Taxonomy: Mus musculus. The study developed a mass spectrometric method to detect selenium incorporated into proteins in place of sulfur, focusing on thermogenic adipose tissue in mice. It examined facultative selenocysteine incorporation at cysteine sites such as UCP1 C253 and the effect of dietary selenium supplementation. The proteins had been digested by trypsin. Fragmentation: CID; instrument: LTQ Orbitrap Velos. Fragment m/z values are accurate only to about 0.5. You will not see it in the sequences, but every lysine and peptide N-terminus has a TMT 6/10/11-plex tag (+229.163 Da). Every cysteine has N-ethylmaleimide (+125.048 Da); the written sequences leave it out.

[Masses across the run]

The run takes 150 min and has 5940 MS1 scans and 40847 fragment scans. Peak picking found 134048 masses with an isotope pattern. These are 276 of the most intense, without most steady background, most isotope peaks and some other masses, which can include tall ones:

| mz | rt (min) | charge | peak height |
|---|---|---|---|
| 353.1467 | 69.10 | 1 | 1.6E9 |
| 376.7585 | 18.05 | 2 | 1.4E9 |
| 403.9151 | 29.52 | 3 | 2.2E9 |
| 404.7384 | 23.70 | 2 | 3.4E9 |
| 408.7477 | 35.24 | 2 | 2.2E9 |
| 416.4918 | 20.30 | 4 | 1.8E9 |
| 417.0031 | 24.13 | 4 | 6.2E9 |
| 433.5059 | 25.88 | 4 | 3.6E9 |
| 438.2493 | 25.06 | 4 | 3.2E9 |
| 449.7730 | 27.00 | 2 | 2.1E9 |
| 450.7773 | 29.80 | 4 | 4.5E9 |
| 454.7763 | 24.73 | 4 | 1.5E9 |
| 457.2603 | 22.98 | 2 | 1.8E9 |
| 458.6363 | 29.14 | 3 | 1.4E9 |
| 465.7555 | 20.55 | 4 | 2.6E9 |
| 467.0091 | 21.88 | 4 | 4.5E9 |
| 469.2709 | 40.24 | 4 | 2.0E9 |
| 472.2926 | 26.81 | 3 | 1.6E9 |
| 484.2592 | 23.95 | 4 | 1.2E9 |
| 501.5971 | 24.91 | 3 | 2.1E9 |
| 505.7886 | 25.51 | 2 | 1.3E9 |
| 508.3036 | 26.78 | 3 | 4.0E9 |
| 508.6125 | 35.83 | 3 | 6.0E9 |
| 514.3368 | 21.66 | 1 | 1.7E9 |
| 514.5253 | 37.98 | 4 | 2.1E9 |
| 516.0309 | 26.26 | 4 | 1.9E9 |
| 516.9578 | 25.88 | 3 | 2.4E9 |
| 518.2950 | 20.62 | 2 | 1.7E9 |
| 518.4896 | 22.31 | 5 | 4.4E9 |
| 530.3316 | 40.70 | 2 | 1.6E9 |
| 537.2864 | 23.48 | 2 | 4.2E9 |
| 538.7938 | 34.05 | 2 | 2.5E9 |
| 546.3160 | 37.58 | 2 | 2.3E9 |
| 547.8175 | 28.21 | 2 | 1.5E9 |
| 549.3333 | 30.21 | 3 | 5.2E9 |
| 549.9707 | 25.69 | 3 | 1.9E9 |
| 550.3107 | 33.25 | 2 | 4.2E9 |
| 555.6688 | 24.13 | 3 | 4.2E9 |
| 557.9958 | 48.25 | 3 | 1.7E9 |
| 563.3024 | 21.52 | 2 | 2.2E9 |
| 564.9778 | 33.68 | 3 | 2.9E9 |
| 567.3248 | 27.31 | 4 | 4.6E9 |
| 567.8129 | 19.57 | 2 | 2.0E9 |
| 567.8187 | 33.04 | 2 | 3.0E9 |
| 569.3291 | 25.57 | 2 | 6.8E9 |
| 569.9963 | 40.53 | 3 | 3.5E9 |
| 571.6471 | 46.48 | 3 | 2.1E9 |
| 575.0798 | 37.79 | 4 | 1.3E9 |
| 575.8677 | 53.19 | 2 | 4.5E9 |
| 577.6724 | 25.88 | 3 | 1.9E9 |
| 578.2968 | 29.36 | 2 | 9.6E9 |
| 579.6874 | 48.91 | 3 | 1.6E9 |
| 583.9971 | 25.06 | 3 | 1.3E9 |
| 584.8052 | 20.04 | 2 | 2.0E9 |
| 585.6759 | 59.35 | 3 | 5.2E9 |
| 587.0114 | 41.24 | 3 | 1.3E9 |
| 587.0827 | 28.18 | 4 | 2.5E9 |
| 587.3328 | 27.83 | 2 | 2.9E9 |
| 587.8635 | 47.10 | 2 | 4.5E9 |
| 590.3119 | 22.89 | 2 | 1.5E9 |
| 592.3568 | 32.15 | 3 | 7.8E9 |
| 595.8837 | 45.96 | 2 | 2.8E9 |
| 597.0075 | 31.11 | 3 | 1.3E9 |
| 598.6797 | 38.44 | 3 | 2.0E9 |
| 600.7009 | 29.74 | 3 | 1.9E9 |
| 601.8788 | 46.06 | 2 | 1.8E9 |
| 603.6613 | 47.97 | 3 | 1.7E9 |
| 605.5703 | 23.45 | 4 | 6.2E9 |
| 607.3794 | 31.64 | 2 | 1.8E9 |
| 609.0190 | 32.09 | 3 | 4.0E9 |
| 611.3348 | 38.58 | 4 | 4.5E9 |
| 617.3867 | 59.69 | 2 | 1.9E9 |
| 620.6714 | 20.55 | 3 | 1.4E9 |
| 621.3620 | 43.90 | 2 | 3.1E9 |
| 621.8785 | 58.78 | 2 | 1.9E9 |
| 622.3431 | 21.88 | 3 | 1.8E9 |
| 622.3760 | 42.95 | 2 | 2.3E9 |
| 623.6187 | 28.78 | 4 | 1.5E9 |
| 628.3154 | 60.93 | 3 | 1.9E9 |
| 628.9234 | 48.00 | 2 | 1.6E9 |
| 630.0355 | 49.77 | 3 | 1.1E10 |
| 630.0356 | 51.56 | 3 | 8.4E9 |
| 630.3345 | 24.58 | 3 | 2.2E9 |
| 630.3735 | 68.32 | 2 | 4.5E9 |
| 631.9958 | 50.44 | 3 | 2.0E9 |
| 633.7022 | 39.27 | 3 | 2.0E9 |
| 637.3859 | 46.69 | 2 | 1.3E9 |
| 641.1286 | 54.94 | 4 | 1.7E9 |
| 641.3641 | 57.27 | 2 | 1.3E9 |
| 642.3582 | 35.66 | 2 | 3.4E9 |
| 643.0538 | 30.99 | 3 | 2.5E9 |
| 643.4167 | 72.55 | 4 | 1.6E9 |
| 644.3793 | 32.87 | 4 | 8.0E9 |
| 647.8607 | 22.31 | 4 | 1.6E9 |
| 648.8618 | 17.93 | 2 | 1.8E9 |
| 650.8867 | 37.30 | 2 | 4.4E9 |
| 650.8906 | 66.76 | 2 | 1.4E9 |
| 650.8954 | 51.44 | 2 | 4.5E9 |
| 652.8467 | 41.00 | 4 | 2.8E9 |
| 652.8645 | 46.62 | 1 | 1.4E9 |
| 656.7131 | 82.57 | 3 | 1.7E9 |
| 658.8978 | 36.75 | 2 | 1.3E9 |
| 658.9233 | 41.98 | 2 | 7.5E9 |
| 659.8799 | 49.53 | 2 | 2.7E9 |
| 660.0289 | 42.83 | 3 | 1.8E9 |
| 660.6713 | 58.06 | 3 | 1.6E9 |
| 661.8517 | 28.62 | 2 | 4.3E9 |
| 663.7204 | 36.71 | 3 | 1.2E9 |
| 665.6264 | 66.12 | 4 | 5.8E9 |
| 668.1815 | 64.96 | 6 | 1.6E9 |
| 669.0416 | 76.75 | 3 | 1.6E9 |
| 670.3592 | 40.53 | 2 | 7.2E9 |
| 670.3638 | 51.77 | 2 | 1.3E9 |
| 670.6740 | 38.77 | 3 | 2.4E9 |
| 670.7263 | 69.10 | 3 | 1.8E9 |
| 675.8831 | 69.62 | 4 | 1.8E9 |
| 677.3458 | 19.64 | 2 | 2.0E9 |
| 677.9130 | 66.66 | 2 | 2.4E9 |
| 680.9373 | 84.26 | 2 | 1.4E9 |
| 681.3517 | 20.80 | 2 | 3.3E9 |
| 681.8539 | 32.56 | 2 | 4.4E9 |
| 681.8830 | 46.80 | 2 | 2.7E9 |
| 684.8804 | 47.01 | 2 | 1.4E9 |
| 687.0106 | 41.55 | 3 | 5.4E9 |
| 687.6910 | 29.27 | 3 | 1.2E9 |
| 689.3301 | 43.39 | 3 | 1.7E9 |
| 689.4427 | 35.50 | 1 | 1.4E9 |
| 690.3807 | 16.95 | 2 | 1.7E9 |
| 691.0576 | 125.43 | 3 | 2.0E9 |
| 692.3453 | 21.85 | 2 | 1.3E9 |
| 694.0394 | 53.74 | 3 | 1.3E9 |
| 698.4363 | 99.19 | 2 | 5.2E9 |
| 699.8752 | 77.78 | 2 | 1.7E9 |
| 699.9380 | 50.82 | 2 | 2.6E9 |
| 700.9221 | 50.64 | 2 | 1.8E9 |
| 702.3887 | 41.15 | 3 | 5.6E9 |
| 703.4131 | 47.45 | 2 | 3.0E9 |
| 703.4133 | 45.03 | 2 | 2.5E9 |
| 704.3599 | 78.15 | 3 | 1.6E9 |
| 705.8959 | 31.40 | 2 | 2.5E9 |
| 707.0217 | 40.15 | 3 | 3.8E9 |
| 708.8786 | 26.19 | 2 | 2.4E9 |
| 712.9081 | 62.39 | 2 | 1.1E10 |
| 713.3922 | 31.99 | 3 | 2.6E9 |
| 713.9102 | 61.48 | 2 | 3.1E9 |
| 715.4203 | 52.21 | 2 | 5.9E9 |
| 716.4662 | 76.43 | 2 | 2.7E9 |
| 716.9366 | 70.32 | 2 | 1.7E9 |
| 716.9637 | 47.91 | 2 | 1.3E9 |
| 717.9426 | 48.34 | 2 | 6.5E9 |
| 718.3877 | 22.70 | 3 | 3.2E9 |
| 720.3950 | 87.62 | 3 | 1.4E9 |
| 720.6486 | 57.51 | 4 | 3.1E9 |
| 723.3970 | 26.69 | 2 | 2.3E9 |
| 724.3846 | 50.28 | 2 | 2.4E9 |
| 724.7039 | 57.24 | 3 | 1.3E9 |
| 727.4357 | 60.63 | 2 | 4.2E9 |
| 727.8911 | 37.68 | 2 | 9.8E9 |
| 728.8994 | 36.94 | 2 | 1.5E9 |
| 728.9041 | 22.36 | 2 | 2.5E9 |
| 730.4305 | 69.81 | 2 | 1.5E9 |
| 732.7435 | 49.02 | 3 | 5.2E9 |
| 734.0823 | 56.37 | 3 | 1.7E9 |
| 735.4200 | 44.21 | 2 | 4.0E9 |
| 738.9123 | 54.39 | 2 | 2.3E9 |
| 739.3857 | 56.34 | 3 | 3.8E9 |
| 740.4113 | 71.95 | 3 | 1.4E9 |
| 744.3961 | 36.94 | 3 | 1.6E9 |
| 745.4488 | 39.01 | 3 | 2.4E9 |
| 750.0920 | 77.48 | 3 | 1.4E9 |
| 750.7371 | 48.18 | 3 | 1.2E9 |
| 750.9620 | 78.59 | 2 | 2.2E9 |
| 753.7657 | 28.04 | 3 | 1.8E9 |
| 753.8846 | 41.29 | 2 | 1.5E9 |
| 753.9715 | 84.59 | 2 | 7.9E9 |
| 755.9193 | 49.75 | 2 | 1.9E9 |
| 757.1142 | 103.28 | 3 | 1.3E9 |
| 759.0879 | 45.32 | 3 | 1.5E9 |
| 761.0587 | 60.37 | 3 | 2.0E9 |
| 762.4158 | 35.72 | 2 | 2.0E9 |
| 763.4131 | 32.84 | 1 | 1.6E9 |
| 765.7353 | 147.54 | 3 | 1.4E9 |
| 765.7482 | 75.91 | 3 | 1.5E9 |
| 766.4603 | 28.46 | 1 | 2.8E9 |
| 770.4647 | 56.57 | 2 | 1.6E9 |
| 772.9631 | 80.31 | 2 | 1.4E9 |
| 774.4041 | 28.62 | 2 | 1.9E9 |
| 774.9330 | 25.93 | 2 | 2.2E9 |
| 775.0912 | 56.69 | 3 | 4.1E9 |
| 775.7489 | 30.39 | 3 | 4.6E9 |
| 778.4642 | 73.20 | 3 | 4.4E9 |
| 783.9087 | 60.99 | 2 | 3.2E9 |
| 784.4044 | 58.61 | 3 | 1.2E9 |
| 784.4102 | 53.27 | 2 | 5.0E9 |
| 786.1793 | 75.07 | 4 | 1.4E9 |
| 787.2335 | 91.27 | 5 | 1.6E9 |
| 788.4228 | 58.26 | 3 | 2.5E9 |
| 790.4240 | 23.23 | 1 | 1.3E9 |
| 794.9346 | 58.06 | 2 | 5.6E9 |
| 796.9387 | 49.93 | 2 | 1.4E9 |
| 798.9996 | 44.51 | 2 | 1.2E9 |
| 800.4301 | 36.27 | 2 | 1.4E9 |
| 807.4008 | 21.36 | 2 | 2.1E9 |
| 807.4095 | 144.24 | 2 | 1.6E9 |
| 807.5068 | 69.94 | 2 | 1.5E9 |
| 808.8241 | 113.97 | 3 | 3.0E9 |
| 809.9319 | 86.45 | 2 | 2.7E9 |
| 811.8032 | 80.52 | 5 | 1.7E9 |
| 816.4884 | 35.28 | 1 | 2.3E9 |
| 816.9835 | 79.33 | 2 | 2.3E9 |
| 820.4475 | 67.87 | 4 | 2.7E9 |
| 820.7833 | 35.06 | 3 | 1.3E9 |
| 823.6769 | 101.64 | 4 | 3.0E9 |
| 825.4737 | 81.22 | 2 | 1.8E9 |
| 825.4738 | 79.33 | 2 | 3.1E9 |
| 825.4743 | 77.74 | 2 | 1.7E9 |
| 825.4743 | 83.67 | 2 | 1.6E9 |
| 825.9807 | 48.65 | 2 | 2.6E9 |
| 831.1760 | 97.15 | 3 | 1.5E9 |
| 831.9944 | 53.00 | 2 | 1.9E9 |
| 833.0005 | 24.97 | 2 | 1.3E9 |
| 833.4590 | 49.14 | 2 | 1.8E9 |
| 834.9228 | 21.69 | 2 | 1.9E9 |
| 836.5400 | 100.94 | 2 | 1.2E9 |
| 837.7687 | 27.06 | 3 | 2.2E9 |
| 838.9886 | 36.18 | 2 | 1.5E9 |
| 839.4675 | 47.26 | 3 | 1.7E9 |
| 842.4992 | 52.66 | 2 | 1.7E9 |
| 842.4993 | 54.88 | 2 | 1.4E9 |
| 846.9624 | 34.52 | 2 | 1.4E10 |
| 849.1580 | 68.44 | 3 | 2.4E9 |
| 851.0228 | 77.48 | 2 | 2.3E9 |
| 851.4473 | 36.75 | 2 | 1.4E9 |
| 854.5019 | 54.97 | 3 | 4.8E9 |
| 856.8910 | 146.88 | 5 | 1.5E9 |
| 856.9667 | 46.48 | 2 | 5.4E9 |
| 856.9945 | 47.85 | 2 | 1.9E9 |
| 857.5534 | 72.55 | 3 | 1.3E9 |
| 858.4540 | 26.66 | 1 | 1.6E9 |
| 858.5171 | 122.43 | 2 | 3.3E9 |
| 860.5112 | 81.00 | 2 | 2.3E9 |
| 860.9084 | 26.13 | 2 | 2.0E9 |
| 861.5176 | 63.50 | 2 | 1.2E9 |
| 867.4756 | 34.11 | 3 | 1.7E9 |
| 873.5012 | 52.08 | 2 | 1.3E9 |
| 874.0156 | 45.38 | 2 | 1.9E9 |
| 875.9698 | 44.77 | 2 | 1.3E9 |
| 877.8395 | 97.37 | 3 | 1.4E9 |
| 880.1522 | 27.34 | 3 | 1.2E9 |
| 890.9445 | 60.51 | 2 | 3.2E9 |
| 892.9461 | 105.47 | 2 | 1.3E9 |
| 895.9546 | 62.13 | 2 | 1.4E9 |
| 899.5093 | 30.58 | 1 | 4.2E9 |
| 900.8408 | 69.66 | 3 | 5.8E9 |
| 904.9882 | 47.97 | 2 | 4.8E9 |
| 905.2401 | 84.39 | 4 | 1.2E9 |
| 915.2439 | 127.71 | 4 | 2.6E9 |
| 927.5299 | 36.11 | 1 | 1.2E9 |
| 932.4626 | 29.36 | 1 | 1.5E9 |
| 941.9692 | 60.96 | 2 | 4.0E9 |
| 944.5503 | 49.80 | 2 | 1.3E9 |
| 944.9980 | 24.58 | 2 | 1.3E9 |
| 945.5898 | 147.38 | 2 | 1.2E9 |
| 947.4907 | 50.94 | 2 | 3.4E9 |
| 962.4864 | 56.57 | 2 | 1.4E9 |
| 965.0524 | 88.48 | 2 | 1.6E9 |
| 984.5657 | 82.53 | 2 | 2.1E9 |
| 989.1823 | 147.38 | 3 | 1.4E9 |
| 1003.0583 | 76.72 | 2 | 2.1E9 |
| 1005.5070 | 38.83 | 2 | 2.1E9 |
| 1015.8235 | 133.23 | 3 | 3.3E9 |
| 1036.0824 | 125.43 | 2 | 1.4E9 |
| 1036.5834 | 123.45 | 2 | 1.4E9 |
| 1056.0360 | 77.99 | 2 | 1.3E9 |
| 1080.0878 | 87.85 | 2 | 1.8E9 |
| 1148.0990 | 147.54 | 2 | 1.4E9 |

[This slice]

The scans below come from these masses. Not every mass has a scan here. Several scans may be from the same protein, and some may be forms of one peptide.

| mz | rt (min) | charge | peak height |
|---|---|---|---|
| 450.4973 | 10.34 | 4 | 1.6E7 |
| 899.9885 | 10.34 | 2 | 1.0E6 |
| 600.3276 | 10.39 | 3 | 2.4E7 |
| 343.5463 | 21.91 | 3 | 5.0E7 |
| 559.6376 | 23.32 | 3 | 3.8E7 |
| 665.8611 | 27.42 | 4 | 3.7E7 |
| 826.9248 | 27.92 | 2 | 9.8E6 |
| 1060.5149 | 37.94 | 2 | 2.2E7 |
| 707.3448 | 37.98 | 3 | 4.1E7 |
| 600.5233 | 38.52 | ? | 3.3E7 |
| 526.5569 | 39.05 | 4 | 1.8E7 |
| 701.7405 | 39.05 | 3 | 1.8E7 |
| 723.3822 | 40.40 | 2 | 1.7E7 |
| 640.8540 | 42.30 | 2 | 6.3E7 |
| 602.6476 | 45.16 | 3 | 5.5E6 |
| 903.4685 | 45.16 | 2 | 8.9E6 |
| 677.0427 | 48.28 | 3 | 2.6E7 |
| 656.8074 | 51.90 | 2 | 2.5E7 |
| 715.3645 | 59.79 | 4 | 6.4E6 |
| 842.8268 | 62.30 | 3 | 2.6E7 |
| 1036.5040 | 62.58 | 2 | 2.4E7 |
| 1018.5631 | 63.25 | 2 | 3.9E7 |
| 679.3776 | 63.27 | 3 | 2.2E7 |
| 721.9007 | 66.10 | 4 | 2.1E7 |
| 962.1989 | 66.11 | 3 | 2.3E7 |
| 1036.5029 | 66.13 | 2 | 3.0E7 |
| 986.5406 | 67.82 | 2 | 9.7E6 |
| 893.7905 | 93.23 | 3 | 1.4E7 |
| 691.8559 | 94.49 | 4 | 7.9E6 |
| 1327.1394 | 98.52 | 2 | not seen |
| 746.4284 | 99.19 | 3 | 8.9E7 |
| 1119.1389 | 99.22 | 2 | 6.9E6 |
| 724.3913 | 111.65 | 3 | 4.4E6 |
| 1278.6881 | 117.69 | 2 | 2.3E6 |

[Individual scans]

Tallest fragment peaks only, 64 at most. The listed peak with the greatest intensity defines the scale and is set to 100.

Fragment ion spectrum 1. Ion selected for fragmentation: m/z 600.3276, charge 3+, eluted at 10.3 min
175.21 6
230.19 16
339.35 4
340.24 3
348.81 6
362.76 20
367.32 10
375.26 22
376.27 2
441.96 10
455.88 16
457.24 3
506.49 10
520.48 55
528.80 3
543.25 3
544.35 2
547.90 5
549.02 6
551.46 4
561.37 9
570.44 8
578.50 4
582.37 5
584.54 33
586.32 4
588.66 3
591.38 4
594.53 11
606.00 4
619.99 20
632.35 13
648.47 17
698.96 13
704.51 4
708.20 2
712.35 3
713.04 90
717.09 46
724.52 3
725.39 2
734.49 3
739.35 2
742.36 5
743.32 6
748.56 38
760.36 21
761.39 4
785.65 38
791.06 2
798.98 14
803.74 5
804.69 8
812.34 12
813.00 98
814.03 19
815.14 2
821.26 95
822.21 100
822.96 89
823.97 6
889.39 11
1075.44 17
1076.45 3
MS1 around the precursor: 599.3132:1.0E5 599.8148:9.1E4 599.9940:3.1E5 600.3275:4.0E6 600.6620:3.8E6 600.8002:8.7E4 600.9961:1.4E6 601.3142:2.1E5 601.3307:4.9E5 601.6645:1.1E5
Assignment: HKWEQAGEAER (confidence 0.99)
Protein: H-2 class I histocompatibility antigen, K-B alpha chain (H2-K1, P01901)
Fragment assignments:
175.21  y_1
362.76  b_2^2
367.32  b_1
375.26  y_3
376.27  y_3 iso1
455.88  b_3^2
520.48  b_4^2
543.25  y_5-18
561.37  y_5
584.54  b_5^2
594.53  prec-18^3
619.99  b_6^2
632.35  y_6
648.47  b_7^2
713.04  b_8^2
717.09  y_10^2
724.52  b_2
742.36  y_7-18
743.32  y_7-17
748.56  b_9^2
760.36  y_7
761.39  y_7 iso1
813.00  b_10^2
889.39  y_8
1075.44  y_9
1076.45  y_9 iso1

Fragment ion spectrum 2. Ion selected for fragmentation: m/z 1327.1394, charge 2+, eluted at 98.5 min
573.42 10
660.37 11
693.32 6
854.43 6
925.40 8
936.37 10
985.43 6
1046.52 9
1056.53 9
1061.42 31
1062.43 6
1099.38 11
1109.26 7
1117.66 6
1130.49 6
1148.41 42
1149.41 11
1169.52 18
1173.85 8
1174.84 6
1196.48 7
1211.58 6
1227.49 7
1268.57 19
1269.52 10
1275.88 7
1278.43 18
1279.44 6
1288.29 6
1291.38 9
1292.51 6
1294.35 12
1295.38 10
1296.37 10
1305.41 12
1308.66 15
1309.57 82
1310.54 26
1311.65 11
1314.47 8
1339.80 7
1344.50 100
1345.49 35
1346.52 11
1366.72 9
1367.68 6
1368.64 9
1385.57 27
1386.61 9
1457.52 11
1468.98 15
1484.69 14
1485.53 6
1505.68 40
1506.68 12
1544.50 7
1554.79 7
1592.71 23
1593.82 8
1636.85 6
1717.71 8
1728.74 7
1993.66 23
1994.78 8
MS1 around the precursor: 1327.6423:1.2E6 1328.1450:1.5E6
Assignment: LTESPCALVASQYGWSGNMER (confidence 0.99)
Protein: Endoplasmin (Hsp90b1, P08113)
Fragment assignments:
573.42  b_3
660.37  b_4
936.37  y_8
985.43  b_6
1056.53  b_7
1099.38  y_9
1169.52  b_8
1227.49  y_10
1268.57  b_9
1269.52  b_9 iso1
1314.47  y_11
1339.80  b_10
1385.57  y_12
1386.61  y_12 iso1
1484.69  y_13
1485.53  y_13 iso1
1554.79  b_12
1717.71  b_13

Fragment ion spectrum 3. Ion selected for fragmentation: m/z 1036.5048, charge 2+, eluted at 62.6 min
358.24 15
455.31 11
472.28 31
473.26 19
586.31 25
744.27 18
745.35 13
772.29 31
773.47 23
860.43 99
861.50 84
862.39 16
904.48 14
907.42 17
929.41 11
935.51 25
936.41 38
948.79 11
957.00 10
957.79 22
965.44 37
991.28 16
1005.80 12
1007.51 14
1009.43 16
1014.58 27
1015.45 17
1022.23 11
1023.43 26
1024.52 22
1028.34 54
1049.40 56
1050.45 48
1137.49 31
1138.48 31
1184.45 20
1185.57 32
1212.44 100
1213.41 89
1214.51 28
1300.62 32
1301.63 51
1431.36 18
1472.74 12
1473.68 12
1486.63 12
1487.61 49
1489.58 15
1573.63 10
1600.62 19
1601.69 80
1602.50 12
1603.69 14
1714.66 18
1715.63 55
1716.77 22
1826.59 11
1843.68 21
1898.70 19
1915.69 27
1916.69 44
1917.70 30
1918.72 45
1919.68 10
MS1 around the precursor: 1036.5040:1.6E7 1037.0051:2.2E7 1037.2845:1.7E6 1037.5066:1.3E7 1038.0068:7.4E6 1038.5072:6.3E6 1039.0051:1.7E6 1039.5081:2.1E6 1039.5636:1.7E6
Assignment: QCWYNYPYQPLSR (confidence 0.99)
Protein: Ceramide synthase 5 (Cers5, Q9D6K9)
Fragment assignments:
358.24  b_1
472.28  y_4
586.31  b_2
744.27  a_3
772.29  b_3
860.43  y_7
907.42  a_4
935.51  b_4
1023.43  y_8
1028.34  prec-17^2
1049.40  b_5
1050.45  b_5 iso1
1137.49  y_9
1184.45  a_6
1212.44  b_6
1213.41  b_6 iso1
1300.62  y_10
1486.63  y_11
1600.62  b_9
1714.66  y_12

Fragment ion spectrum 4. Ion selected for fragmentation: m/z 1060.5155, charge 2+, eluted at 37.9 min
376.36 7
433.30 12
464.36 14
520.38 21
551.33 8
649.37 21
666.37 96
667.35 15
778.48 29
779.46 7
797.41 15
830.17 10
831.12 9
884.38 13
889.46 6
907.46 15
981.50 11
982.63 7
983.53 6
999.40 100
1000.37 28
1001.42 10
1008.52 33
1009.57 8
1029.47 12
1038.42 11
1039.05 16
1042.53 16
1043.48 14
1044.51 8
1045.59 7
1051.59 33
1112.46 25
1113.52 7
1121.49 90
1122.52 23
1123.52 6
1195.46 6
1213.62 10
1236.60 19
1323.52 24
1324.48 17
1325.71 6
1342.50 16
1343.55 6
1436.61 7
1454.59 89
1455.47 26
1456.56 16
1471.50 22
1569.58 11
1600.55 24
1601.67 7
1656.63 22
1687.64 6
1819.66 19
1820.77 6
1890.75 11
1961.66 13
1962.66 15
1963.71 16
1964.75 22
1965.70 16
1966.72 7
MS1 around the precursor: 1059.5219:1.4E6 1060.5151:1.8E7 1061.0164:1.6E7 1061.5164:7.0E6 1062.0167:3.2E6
Assignment: AYSDMSDLTEEESGK (confidence 0.99)
Protein: Regulator of microtubule dynamics protein 3 (Rmdn3, Q3UJU9)
Fragment assignments:
376.36  y_1
433.30  y_2
464.36  b_2
520.38  y_3
551.33  b_3
649.37  y_4
666.37  b_4
667.35  b_4 iso1
778.48  y_5
797.41  b_5
884.38  b_6
889.46  y_6-18
907.46  y_6
981.50  b_7-18
982.63  b_7-18 iso1
999.40  b_7
1000.37  b_7 iso1
1008.52  y_7
1009.57  y_7 iso1
1051.59  prec-18^2
1112.46  b_8
1113.52  b_8 iso1
1121.49  y_8
1122.52  y_8 iso1
1195.46  b_9-18
1213.62  b_9
1236.60  y_9
1323.52  y_10
1342.50  b_10
1343.55  b_10 iso1
1436.61  y_11-18
1454.59  y_11
1455.47  y_11 iso1
1471.50  b_11
1569.58  y_12
1600.55  b_12
1601.67  b_12 iso1
1656.63  y_13
1687.64  b_13
1819.66  y_14
1820.77  y_14 iso1

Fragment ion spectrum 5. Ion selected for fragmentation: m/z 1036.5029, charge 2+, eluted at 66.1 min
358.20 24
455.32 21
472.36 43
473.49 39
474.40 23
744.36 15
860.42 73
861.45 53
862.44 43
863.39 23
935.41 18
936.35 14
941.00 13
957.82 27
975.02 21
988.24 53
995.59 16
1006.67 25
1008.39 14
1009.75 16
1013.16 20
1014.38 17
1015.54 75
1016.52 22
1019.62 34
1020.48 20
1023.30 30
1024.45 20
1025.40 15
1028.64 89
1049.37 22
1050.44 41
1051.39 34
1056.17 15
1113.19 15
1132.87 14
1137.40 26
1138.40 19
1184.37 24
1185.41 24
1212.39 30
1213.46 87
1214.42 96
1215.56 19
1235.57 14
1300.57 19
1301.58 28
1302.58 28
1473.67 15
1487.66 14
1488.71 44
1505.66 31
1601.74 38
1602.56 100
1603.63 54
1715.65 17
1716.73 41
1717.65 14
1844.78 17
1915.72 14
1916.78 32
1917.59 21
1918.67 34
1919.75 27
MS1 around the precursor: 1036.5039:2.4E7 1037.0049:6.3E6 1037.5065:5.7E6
Same precursor as scan 3, but 3 min later. Shared peaks include scan 3's b_4, b_5, b_6, y_4, y_7, y_8, y_9 and y_10.
Assignment: QCWYNYPYQPLSR (confidence 0.90)
Protein: Ceramide synthase 5 (Cers5, Q9D6K9)
Fragment assignments:
358.20  b_1
455.32  y_4-17
472.36  y_4
744.36  a_3
860.42  y_7
935.41  b_4
936.35  b_4 iso1
1023.30  y_8
1024.45  y_8 iso1
1049.37  b_5
1137.40  y_9
1138.40  y_9 iso1
1212.39  b_6
1300.57  y_10

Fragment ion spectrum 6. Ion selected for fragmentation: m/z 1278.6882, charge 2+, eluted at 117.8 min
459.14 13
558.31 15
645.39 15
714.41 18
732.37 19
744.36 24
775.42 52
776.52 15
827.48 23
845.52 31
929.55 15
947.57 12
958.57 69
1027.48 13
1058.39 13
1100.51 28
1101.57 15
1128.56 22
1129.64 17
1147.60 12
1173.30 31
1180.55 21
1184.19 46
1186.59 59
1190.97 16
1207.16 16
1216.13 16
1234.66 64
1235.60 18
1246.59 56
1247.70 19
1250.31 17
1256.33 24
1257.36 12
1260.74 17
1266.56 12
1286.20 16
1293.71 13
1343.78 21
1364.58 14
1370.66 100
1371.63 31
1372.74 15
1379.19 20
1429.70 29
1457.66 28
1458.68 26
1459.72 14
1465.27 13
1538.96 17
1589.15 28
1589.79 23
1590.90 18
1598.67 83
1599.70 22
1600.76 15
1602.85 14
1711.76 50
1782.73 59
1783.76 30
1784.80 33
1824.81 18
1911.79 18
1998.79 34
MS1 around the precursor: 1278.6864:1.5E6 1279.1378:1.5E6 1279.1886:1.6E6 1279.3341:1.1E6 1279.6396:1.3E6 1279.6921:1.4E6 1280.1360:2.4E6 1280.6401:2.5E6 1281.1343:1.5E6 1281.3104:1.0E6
Assignment: ASAVSSLLCPSQEQAIEVLTR (confidence 0.99)
Protein: Cut-like homeobox 1 (Cux1, H3BLJ7)
Fragment assignments:
459.14  b_3
558.31  b_4
645.39  b_5
714.41  b_6-18
732.37  b_6
827.48  b_7-18
845.52  b_7
929.55  y_8
947.57  y_16-18^2
958.57  b_8
1058.39  y_9
1128.56  y_20^2
1186.59  y_10 or b_9
1370.66  y_12
1371.63  y_12 iso1
1598.67  y_13
1599.70  y_13 iso1
1711.76  y_14
1824.81  y_15
1911.79  y_16
1998.79  y_17

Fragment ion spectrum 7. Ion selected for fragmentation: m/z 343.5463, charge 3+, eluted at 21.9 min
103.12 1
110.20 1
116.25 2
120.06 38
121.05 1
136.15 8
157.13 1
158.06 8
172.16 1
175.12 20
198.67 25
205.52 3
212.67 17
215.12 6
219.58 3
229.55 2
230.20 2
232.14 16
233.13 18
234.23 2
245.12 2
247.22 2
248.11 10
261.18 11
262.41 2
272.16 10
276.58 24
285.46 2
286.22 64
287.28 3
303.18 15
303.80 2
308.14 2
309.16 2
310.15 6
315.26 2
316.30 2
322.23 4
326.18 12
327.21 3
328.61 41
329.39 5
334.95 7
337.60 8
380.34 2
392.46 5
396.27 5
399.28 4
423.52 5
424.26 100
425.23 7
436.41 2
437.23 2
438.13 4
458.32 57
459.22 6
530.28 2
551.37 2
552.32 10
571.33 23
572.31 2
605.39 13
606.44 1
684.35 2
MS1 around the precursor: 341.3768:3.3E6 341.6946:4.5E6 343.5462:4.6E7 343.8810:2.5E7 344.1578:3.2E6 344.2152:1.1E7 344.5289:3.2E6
Assignment: GHFLLGR (confidence 0.98)
Protein: Regulator of microtubule dynamics protein 3 (Rmdn3, Q3UJU9)
Fragment assignments:
120.06  Imm-F
158.06  y_1-17
175.12  y_1
212.67  b_2^2
215.12  y_2-17
232.14  y_2
248.11  y_6^3
286.22  b_3^2
303.18  y_5^2
337.60  prec-18^3
396.27  a_2
399.28  b_5^2
424.26  b_2
425.23  b_2 iso1
458.32  y_4
459.22  y_4 iso1
571.33  b_3
572.31  b_3 iso1
605.39  y_5
606.44  y_5 iso1

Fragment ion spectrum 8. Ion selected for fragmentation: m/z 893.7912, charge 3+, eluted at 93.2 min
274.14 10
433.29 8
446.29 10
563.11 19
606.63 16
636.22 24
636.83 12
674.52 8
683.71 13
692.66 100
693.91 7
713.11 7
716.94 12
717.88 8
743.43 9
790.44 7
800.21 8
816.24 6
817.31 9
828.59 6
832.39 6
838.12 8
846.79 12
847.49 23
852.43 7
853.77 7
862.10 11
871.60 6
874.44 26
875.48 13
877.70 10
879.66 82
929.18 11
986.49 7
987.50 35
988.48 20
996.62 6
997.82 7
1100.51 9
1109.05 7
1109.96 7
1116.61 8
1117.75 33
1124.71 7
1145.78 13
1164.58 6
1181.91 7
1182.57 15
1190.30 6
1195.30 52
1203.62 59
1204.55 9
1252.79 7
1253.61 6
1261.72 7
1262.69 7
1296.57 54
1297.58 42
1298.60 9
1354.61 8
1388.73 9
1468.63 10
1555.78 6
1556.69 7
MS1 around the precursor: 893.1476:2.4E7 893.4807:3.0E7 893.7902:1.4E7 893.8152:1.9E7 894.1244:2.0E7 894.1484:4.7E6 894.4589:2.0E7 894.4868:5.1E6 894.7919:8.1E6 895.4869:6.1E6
Assignment: FVD(-18.01)GLMIHSGDPVNYYVDTAVR (confidence 0.80); else none of these (confidence 0.20)
Protein: Small ribosomal subunit protein uS3 (Rps3, P62908), if the peptide is right
Fragment assignments:
274.14  y_2
446.29  y_4
563.11  b_8^2
606.63  b_9^2
692.66  b_11^2
743.43  b_5
790.44  b_13^2
846.79  y_15^2
847.49  b_14^2
874.44  b_6
875.48  b_6 iso1
929.18  b_15^2
986.49  y_8
987.50  b_7
988.48  b_7 iso1
1100.51  y_9
1117.75  b_18^2
1124.71  b_8
1182.57  y_10-17
1203.62  b_20^2
1296.57  y_11
1297.58  y_11 iso1
1468.63  y_13
1555.78  y_14
1556.69  y_14 iso1

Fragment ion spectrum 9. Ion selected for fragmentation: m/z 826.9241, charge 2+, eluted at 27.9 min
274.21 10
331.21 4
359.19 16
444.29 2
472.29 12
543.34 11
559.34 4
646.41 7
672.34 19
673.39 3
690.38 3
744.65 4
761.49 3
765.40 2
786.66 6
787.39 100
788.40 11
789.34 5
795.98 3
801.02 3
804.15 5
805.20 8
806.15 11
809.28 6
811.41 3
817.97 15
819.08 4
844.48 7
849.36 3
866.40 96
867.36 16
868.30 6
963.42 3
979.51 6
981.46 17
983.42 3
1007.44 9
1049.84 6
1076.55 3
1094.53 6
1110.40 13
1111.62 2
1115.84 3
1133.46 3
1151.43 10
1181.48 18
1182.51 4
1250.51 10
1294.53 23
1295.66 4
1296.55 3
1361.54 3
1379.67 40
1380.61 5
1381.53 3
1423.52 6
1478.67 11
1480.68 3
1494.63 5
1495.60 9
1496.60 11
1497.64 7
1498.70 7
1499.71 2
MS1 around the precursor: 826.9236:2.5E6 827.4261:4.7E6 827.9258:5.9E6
Assignment: ELAEDGYSGVEVR (confidence 0.99)
Protein: Small ribosomal subunit protein uS3 (Rps3, P62908)
Fragment assignments:
274.21  y_2
331.21  a_1
359.19  b_1
444.29  a_2
472.29  b_2
543.34  b_3
559.34  y_5
646.41  y_6
672.34  b_4
673.39  b_4 iso1
787.39  b_5
788.40  b_5 iso1
817.97  prec-18^2
844.48  b_6
849.36  y_8-17
866.40  y_8
867.36  y_8 iso1
963.42  y_9-18
979.51  a_7
981.46  y_9
1007.44  b_7
1076.55  b_8-18
1094.53  b_8
1110.40  y_10
1133.46  b_9-18
1151.43  b_9
1181.48  y_11
1182.51  y_11 iso1
1250.51  b_10
1294.53  y_12
1295.66  y_12 iso1
1361.54  b_11-18
1379.67  b_11
1380.61  b_11 iso1
1478.67  b_12

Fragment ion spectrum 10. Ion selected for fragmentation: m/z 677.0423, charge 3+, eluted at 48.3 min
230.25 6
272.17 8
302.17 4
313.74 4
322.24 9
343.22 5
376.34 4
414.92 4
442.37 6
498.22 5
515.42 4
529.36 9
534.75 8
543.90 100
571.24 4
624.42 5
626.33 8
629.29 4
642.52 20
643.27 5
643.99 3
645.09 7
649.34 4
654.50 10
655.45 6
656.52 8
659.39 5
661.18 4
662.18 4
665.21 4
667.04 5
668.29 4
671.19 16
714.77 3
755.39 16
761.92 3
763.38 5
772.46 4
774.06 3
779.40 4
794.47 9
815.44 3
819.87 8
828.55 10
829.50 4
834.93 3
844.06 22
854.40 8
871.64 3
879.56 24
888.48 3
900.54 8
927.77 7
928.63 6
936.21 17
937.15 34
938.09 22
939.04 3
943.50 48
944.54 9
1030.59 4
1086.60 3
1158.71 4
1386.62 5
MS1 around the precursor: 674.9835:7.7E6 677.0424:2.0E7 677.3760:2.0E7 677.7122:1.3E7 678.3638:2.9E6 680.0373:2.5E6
Assignment: LVSLWDSQVEQSRPR (confidence 0.99)
Protein: Peroxisomal N(1)-acetyl-spermine/spermidine oxidase (Paox, Q8C0L6)
Fragment assignments:
272.17  y_2
322.24  y_5^2
343.22  b_1
442.37  b_2
515.42  y_4
529.36  b_3
543.90  y_9^2
624.42  b_4-18
626.33  y_5-17
642.52  b_4
671.19  prec-18^3
755.39  y_6-17
772.46  y_6
794.47  y_13^2
828.55  b_5
829.50  b_5 iso1
844.06  y_14^2
879.56  b_13^2
943.50  b_6
944.54  b_6 iso1
1030.59  b_7
1086.60  y_9
1158.71  b_8
1386.62  b_10

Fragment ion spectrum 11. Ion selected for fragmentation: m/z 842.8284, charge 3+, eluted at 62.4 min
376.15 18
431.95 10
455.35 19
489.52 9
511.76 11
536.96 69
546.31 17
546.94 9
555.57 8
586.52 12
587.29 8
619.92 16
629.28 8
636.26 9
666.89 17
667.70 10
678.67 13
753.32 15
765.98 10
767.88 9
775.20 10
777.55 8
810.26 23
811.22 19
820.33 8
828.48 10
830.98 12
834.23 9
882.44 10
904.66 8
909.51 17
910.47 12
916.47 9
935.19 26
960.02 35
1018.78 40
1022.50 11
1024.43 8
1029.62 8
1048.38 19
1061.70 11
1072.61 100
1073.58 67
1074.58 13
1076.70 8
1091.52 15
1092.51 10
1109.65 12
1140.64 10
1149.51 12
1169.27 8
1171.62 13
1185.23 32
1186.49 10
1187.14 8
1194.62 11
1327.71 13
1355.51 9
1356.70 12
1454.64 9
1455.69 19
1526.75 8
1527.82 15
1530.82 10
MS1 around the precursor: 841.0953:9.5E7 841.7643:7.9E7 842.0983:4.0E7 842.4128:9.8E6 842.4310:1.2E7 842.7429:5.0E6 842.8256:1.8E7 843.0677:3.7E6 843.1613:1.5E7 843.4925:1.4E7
Assignment: SDQSYVISFVVPNQKK (confidence 0.99)
Protein: Long-chain-fatty-acid--CoA ligase 4 (Acsl4, Q9QUJ7)
Fragment assignments:
376.15  y_1
536.96  y_5^2
546.31  b_8-18^2
586.52  y_6^2
619.92  b_9-18^2
810.26  b_5
909.51  b_6
910.47  b_6 iso1
1022.50  b_7
1048.38  y_14^2
1072.61  y_5
1073.58  y_5 iso1
1091.52  b_8-18
1092.51  b_8-18 iso1
1171.62  y_6
1355.51  b_10
1454.64  b_11

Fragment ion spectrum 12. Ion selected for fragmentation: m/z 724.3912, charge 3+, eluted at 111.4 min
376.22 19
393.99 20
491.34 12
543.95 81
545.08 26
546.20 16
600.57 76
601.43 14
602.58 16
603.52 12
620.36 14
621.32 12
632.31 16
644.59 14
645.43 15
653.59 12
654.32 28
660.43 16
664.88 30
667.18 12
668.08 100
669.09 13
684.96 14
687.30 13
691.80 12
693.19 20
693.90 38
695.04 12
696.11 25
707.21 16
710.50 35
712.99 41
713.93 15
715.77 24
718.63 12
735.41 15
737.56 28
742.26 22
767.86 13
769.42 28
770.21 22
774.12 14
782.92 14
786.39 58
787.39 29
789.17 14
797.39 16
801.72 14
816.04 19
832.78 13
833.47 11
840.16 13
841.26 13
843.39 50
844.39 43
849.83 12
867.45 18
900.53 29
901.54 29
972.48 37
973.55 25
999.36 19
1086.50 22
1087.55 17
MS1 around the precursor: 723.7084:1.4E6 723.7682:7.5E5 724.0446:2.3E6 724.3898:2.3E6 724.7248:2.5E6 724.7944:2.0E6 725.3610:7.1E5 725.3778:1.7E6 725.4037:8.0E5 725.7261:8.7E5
Assignment: VMQVVNWLEGPGSEQLR (confidence 0.99)
Protein: SEC14 domain and spectrin repeat-containing protein 1 (Sestd1, Q80UK0)
Fragment assignments:
600.57  b_8^2
632.31  y_5
664.88  b_9^2
687.30  b_4
718.63  prec-18^3
769.42  b_5-17 or y_7-17
786.39  y_7 or b_5
843.39  y_8
900.53  b_6
972.48  y_9
973.55  y_9 iso1
1086.50  b_7
1087.55  b_7 iso1

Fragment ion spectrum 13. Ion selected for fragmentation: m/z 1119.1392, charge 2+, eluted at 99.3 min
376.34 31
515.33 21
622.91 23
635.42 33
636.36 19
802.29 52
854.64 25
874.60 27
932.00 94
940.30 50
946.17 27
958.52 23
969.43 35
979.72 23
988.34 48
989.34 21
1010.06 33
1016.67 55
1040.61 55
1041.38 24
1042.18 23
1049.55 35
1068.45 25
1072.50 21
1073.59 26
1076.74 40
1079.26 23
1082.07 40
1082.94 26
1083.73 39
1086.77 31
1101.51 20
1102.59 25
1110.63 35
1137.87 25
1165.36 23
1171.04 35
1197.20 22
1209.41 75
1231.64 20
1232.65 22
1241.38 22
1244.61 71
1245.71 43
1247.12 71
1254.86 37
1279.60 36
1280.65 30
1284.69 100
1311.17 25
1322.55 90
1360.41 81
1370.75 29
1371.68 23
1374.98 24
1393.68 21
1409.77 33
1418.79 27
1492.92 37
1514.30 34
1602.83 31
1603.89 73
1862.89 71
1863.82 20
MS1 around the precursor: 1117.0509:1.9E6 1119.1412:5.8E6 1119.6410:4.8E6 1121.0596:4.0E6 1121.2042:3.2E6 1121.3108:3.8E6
Assignment: EFEPLLNWMKDK (confidence 0.99)
Protein: Endoplasmin (Hsp90b1, P08113)
Fragment assignments:
376.34  y_1
635.42  b_3
802.29  y_9^2
940.30  y_11^2
958.52  b_6
979.72  y_4
1072.50  b_7
1279.60  y_6
1280.65  y_6 iso1
1602.83  y_9

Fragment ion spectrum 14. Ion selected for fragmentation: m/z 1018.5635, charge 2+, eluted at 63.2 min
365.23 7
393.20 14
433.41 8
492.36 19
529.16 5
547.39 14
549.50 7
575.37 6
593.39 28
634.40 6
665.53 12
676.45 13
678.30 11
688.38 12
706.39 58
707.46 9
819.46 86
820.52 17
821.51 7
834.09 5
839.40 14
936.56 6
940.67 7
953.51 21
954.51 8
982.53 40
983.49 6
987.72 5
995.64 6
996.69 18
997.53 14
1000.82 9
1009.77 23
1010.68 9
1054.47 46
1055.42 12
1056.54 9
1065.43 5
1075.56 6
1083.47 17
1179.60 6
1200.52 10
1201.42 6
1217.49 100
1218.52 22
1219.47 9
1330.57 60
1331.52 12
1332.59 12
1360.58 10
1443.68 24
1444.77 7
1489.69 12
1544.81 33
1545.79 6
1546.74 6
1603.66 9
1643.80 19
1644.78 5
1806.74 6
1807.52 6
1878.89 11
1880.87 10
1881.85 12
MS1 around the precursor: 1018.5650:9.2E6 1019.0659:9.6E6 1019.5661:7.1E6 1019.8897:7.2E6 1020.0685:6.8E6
Assignment: YVTLIYTNYENGK (confidence 0.99)
Protein: Glutathione S-transferase P 1 (Gstp1, P19157)
Fragment assignments:
365.23  a_1
393.20  b_1
433.41  y_2
492.36  b_2
529.16  y_3-18
547.39  y_3
575.37  b_3-18
593.39  b_3
676.45  y_4
678.30  a_4
688.38  b_4-18
706.39  b_4
707.46  b_4 iso1
819.46  b_5
820.52  b_5 iso1
839.40  y_5
936.56  y_6-17
953.51  y_6
954.51  y_6 iso1
982.53  b_6
983.49  b_6 iso1
1009.77  prec-18^2
1054.47  y_7
1055.42  y_7 iso1
1065.43  b_7-18
1083.47  b_7
1179.60  b_8-18
1200.52  y_8-17
1201.42  y_8-17 iso1
1217.49  y_8
1218.52  y_8 iso1
1330.57  y_9
1331.52  y_9 iso1
1360.58  b_9
1443.68  y_10
1444.77  y_10 iso1
1489.69  b_10
1544.81  y_11
1545.79  y_11 iso1
1603.66  b_11
1643.80  y_12
1644.78  y_12 iso1

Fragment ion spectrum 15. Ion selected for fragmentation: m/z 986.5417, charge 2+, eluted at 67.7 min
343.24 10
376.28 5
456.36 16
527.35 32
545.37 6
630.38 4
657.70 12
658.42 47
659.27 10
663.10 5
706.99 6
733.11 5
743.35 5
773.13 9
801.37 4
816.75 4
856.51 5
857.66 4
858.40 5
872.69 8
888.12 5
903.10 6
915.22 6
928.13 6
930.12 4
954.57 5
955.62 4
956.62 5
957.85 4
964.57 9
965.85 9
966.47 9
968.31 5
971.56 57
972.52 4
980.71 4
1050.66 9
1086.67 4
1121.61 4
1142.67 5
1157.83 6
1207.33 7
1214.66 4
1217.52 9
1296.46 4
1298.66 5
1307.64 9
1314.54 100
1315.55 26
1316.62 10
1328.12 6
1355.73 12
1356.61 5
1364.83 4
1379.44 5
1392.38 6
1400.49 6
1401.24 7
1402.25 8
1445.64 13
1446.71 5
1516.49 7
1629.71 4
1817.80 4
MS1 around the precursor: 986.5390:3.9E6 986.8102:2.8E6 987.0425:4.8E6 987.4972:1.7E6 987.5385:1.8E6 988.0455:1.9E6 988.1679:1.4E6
Assignment: LLAMPPNETCTAK (confidence 0.99)
Protein: HBS1-like protein (Hbs1l, Q69ZS7)
Fragment assignments:
343.24  b_1
376.28  y_1
456.36  b_2
527.35  b_3
630.38  a_4
657.70  y_9^2
658.42  b_4
659.27  b_4 iso1
966.47  b_7
1217.52  y_8
1314.54  y_9
1315.55  y_9 iso1
1445.64  y_10
1446.71  y_10 iso1
1629.71  y_12

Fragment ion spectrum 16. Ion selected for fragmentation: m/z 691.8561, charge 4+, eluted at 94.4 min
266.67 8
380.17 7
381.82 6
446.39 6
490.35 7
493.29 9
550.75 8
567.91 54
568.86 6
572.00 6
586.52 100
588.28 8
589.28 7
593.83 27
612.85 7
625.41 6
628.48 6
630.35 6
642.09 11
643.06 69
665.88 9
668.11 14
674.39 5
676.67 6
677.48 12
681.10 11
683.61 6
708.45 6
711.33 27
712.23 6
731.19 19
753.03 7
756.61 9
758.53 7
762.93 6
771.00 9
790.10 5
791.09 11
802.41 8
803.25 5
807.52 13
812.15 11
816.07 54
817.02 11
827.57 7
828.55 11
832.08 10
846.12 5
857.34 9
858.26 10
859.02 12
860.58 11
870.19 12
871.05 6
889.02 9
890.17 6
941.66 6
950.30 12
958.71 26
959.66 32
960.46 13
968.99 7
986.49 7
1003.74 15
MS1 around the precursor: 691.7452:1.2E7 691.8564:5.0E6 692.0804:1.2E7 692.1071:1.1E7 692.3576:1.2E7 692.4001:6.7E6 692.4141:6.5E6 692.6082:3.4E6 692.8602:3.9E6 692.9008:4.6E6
Assignment: DWVQLDRPFEDFIDRETTPR (confidence 0.99)
Protein: Phospholipase D2 (Pld2, P97813)
Fragment assignments:
567.91  y_9^2
572.00  b_7^2
593.83  y_14^3
625.41  y_10^2
630.35  b_3
812.15  y_13^2
816.07  b_11^2
832.08  b_18^3
857.34  y_7-17
986.49  b_6
1003.74  b_14^2

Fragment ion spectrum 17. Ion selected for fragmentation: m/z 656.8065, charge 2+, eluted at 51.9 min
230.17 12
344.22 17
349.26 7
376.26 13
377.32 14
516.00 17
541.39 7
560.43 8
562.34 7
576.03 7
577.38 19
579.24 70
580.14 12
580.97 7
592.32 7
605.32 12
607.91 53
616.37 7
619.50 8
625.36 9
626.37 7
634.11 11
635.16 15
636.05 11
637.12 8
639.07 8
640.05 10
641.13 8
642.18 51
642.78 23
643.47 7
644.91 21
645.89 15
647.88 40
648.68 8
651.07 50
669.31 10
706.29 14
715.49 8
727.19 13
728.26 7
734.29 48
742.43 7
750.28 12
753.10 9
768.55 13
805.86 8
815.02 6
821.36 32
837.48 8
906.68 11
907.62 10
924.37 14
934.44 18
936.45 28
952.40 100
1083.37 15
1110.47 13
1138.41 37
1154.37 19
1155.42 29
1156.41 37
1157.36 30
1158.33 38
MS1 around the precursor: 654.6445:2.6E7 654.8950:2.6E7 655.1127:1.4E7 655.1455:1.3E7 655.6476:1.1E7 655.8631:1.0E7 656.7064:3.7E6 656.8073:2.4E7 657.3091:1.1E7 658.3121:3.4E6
Assignment: FCESMWR (confidence 0.98)
Protein: Ceramide synthase 5 (Cers5, Q9D6K9) (or a close relative)
Fragment assignments:
344.22  y_2-17
349.26  a_1
377.32  b_1
562.34  y_4-17
577.38  a_2
579.24  y_4
580.14  y_4 iso1
605.32  b_2
647.88  prec-18^2
706.29  a_3
734.29  b_3
821.36  b_4
924.37  a_5
934.44  b_5-18
936.45  y_6
952.40  b_5
1110.47  a_6
1138.41  b_6

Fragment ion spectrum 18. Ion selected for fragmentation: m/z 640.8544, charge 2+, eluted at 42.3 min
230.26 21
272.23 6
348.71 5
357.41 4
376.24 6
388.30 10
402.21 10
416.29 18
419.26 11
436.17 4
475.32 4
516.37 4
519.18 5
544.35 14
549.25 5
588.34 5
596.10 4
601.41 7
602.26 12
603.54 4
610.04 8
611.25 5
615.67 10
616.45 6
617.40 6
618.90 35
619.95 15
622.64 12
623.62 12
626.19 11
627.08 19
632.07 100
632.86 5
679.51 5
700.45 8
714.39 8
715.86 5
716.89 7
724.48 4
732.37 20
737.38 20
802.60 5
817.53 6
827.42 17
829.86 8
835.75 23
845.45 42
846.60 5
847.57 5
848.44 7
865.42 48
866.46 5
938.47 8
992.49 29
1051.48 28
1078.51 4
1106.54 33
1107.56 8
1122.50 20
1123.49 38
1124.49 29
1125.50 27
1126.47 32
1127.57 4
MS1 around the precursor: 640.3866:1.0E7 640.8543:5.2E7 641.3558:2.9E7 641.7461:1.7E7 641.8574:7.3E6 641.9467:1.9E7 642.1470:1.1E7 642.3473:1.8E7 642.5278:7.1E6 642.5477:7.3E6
Assignment: WQTSIFNR (confidence 0.98)
Protein: Membrane-bound transcription factor site-2 protease (Mbtps2, Q8CHX6)
Fragment assignments:
388.30  a_1
416.29  b_1
419.26  y_3-17
436.17  y_3
516.37  a_2
544.35  b_2
549.25  y_4
617.40  a_3
632.07  prec-18^2
714.39  b_4-18
732.37  b_4
737.38  y_6
817.53  a_5
827.42  b_5-18
845.45  b_5
846.60  b_5 iso1
847.57  y_7-18
848.44  y_7-17
865.42  y_7
866.46  y_7 iso1
992.49  b_6
1106.54  b_7
1107.56  b_7 iso1

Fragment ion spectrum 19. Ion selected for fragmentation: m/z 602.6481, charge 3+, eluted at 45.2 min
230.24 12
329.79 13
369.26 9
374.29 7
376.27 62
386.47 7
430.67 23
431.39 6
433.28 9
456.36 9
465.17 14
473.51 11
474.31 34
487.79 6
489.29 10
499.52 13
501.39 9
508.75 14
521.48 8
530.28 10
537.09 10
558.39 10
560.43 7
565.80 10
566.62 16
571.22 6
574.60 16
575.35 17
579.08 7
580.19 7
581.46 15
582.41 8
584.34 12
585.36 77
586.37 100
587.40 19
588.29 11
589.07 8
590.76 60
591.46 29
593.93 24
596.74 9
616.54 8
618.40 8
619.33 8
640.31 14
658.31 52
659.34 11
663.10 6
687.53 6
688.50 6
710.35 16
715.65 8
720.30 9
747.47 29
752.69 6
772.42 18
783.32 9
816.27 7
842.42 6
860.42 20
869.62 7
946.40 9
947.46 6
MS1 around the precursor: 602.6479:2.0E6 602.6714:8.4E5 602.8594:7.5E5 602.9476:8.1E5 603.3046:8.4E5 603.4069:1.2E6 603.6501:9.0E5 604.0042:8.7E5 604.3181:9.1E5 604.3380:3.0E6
Assignment: FQLEISSNPEEQR (confidence 0.99)
Protein: Bridge-like lipid transfer protein family member 2 (Bltp2, Q5SYL3)
Fragment assignments:
329.79  y_5^2
530.28  y_9^2
596.74  prec-18^3
618.40  b_3
640.31  y_5-18
658.31  y_5
659.34  y_5 iso1
715.65  y_12^2
747.47  b_4
752.69  b_11^2
772.42  y_6
860.42  b_5
946.40  y_8

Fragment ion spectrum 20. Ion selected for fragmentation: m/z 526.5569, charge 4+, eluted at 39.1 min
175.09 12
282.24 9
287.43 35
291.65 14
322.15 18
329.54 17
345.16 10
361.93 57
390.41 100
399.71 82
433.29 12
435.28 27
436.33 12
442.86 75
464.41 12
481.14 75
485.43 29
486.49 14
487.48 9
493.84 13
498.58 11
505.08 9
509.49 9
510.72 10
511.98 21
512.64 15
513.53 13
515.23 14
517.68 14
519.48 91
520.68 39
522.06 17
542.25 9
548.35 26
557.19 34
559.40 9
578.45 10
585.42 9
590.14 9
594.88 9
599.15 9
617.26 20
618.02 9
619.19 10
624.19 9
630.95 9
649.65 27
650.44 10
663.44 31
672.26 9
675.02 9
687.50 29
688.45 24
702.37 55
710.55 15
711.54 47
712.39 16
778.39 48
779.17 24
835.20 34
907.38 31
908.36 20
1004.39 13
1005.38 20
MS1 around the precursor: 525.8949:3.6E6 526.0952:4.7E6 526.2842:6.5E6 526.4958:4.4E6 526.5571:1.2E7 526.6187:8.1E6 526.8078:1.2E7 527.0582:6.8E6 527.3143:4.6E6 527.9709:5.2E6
Assignment: RKENPIEDDLIFR (confidence 0.99)
Protein: Tripartite motif-containing protein 2 (Trim2, Q9ESN6)
Fragment assignments:
175.09  y_1
322.15  y_2
399.71  b_6^3
435.28  y_3
442.86  b_7^3
481.14  b_8^3
493.84  b_4^2
510.72  y_8^2
519.48  b_9^3
522.06  prec-18^4
548.35  y_4
557.19  b_10^3
559.40  y_9^2
599.15  b_6^2
663.44  y_5 or b_7^2
778.39  y_6 or b_9^2
835.20  b_10^2
907.38  y_7
908.36  y_7 iso1

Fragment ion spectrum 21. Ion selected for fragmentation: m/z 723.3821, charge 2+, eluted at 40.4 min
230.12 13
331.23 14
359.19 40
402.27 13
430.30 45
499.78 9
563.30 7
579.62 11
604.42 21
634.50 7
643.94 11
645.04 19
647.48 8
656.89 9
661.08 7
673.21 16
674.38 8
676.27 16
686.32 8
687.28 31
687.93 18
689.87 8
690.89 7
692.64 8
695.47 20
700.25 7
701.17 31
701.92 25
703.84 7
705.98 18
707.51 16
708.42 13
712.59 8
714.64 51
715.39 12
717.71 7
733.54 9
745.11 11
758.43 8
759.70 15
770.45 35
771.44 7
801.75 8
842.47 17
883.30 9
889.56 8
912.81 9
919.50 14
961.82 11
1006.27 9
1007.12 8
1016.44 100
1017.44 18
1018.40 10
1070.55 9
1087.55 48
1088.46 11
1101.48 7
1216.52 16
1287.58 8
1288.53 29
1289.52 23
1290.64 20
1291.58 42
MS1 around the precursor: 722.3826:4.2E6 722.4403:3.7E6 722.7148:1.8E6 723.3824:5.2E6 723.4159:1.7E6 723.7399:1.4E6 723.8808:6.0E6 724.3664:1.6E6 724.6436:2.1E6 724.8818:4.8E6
Assignment: EAPWECK (confidence 0.99)
Protein: ATP-binding cassette sub-family C member 4 (Abcc4, E9Q236)
Fragment assignments:
331.23  a_1
359.19  b_1
402.27  a_2
430.30  b_2
499.78  y_5-18^2
604.42  y_2
695.47  b_4-18
714.64  prec-18^2
733.54  y_3
842.47  b_5
919.50  y_4
1016.44  y_5
1017.44  y_5 iso1
1070.55  b_6
1087.55  y_6
1088.46  y_6 iso1

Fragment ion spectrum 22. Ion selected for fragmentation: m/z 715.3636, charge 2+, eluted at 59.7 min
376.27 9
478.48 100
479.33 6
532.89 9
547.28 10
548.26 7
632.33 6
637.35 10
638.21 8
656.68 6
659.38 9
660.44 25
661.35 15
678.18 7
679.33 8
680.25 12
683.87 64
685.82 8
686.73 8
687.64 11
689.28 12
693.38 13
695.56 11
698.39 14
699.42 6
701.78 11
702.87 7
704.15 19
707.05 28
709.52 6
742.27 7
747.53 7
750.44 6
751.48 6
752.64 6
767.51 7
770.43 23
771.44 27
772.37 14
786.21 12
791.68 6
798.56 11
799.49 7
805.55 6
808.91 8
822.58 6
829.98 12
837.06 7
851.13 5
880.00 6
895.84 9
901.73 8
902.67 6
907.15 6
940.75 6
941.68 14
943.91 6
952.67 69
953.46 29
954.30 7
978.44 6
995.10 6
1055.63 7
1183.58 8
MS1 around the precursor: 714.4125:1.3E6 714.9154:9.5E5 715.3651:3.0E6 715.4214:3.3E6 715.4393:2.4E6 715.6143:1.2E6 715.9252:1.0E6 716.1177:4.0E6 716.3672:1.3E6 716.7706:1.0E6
Assignment: not identified

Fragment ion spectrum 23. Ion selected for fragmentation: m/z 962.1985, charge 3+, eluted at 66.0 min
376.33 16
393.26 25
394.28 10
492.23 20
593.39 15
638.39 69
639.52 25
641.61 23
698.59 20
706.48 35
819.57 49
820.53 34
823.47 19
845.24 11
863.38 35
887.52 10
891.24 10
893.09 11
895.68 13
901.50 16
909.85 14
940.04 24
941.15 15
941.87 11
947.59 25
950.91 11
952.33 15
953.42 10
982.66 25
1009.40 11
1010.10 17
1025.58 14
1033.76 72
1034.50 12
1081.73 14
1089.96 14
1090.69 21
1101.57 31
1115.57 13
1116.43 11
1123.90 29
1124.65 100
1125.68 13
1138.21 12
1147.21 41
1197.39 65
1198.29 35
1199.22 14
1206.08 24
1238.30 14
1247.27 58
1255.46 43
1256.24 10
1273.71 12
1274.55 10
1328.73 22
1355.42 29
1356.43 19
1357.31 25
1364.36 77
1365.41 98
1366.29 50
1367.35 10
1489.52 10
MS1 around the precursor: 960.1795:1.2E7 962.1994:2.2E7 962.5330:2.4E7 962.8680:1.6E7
Compared with scan 14, this peptide measures about 848.46 Da heavier. Recurring here: that scan's b_1, b_3, b_4, b_5 and b_6.
Assignment: YVTLIYTNYENGKNDYVK (confidence 0.99)
Protein: Glutathione S-transferase P 1 (Gstp1, P19157)
Fragment assignments:
376.33  y_1
393.26  b_1
593.39  b_3
638.39  y_3
639.52  y_3 iso1
641.61  y_7^2
698.59  y_8^2
706.48  b_4
819.57  b_5
901.50  y_11^2
952.33  y_12^2
982.66  b_6
1033.76  y_13^2
1089.96  y_14^2
1197.39  y_16^2
1255.46  b_17^2

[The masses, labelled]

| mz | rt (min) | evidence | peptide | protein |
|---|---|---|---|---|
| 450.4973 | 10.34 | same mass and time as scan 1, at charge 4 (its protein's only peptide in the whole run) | HKWEQAGEAER | H2-K1 (rests on one peptide) |
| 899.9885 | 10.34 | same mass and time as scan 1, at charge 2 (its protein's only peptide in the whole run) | HKWEQAGEAER | H2-K1 (rests on one peptide) |
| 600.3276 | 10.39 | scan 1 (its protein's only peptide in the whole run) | HKWEQAGEAER | H2-K1 (rests on one peptide) |
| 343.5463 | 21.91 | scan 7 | GHFLLGR | Rmdn3 |
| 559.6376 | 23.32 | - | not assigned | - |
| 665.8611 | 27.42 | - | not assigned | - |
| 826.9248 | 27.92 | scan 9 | ELAEDGYSGVEVR | Rps3 |
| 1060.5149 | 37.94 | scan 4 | AYSDMSDLTEEESGK | Rmdn3 |
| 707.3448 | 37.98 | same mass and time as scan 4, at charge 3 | AYSDMSDLTEEESGK | Rmdn3 |
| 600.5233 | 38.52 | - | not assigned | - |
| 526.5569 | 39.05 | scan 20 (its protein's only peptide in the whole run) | RKENPIEDDLIFR | Trim2 (rests on one peptide) |
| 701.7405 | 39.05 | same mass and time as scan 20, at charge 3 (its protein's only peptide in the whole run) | RKENPIEDDLIFR | Trim2 (rests on one peptide) |
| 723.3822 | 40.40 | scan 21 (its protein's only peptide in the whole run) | EAPWECK | Abcc4 (rests on one peptide) |
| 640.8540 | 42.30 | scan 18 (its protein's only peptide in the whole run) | WQTSIFNR | Mbtps2 (rests on one peptide) |
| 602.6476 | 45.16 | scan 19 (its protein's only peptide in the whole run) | FQLEISSNPEEQR | Bltp2 (rests on one peptide) |
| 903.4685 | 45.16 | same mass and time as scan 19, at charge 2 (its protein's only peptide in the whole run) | FQLEISSNPEEQR | Bltp2 (rests on one peptide) |
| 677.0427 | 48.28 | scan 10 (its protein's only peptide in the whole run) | LVSLWDSQVEQSRPR | Paox (rests on one peptide) |
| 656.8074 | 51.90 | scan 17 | FCESMWR | Cers5 (or a close relative) |
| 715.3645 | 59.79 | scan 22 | not assigned | - |
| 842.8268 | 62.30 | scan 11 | SDQSYVISFVVPNQKK | Acsl4 |
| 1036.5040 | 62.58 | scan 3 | QCWYNYPYQPLSR | Cers5 |
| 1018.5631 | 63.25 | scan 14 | YVTLIYTNYENGK | Gstp1 |
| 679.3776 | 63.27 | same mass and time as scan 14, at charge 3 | YVTLIYTNYENGK | Gstp1 |
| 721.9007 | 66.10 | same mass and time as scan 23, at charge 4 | YVTLIYTNYENGKNDYVK | Gstp1 |
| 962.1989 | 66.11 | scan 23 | YVTLIYTNYENGKNDYVK | Gstp1 |
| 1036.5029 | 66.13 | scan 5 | QCWYNYPYQPLSR | Cers5 |
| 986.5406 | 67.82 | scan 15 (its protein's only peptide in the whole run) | LLAMPPNETCTAK | Hbs1l (rests on one peptide) |
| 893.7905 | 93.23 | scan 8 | FVD(-18.01)GLMIHSGDPVNYYVDTAVR (uncertain) | Rps3, if the peptide is right |
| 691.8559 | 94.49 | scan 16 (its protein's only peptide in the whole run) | DWVQLDRPFEDFIDRETTPR | Pld2 (rests on one peptide) |
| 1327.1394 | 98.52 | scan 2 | LTESPCALVASQYGWSGNMER | Hsp90b1 |
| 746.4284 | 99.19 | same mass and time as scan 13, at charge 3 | EFEPLLNWMKDK | Hsp90b1 |
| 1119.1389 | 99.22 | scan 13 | EFEPLLNWMKDK | Hsp90b1 |
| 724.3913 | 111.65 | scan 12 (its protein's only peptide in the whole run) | VMQVVNWLEGPGSEQLR | Sestd1 (rests on one peptide) |
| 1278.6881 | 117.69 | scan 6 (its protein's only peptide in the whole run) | ASAVSSLLCPSQEQAIEVLTR | Cux1 (rests on one peptide) |

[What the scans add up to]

- Scans 2 and 13: 2 peptides of Endoplasmin (Hsp90b1, P08113). These scans cover residues 614-625 and 640-660 of its 802 residues.
- Scans 3, 5 and 17: 2 peptides of Ceramide synthase 5 (Cers5, Q9D6K9). These scans cover residues 141-147 and 173-185 of its 414 residues. 1 of the peptides could also come from a close relative.
- Scans 4 and 7: 2 peptides of Regulator of microtubule dynamics protein 3 (Rmdn3, Q3UJU9). These scans cover residues 284-298 and 366-372 of its 470 residues.
- Scans 14 and 23: 2 peptides of Glutathione S-transferase P 1 (Gstp1, P19157). These scans cover residues 104-121 of its 210 residues.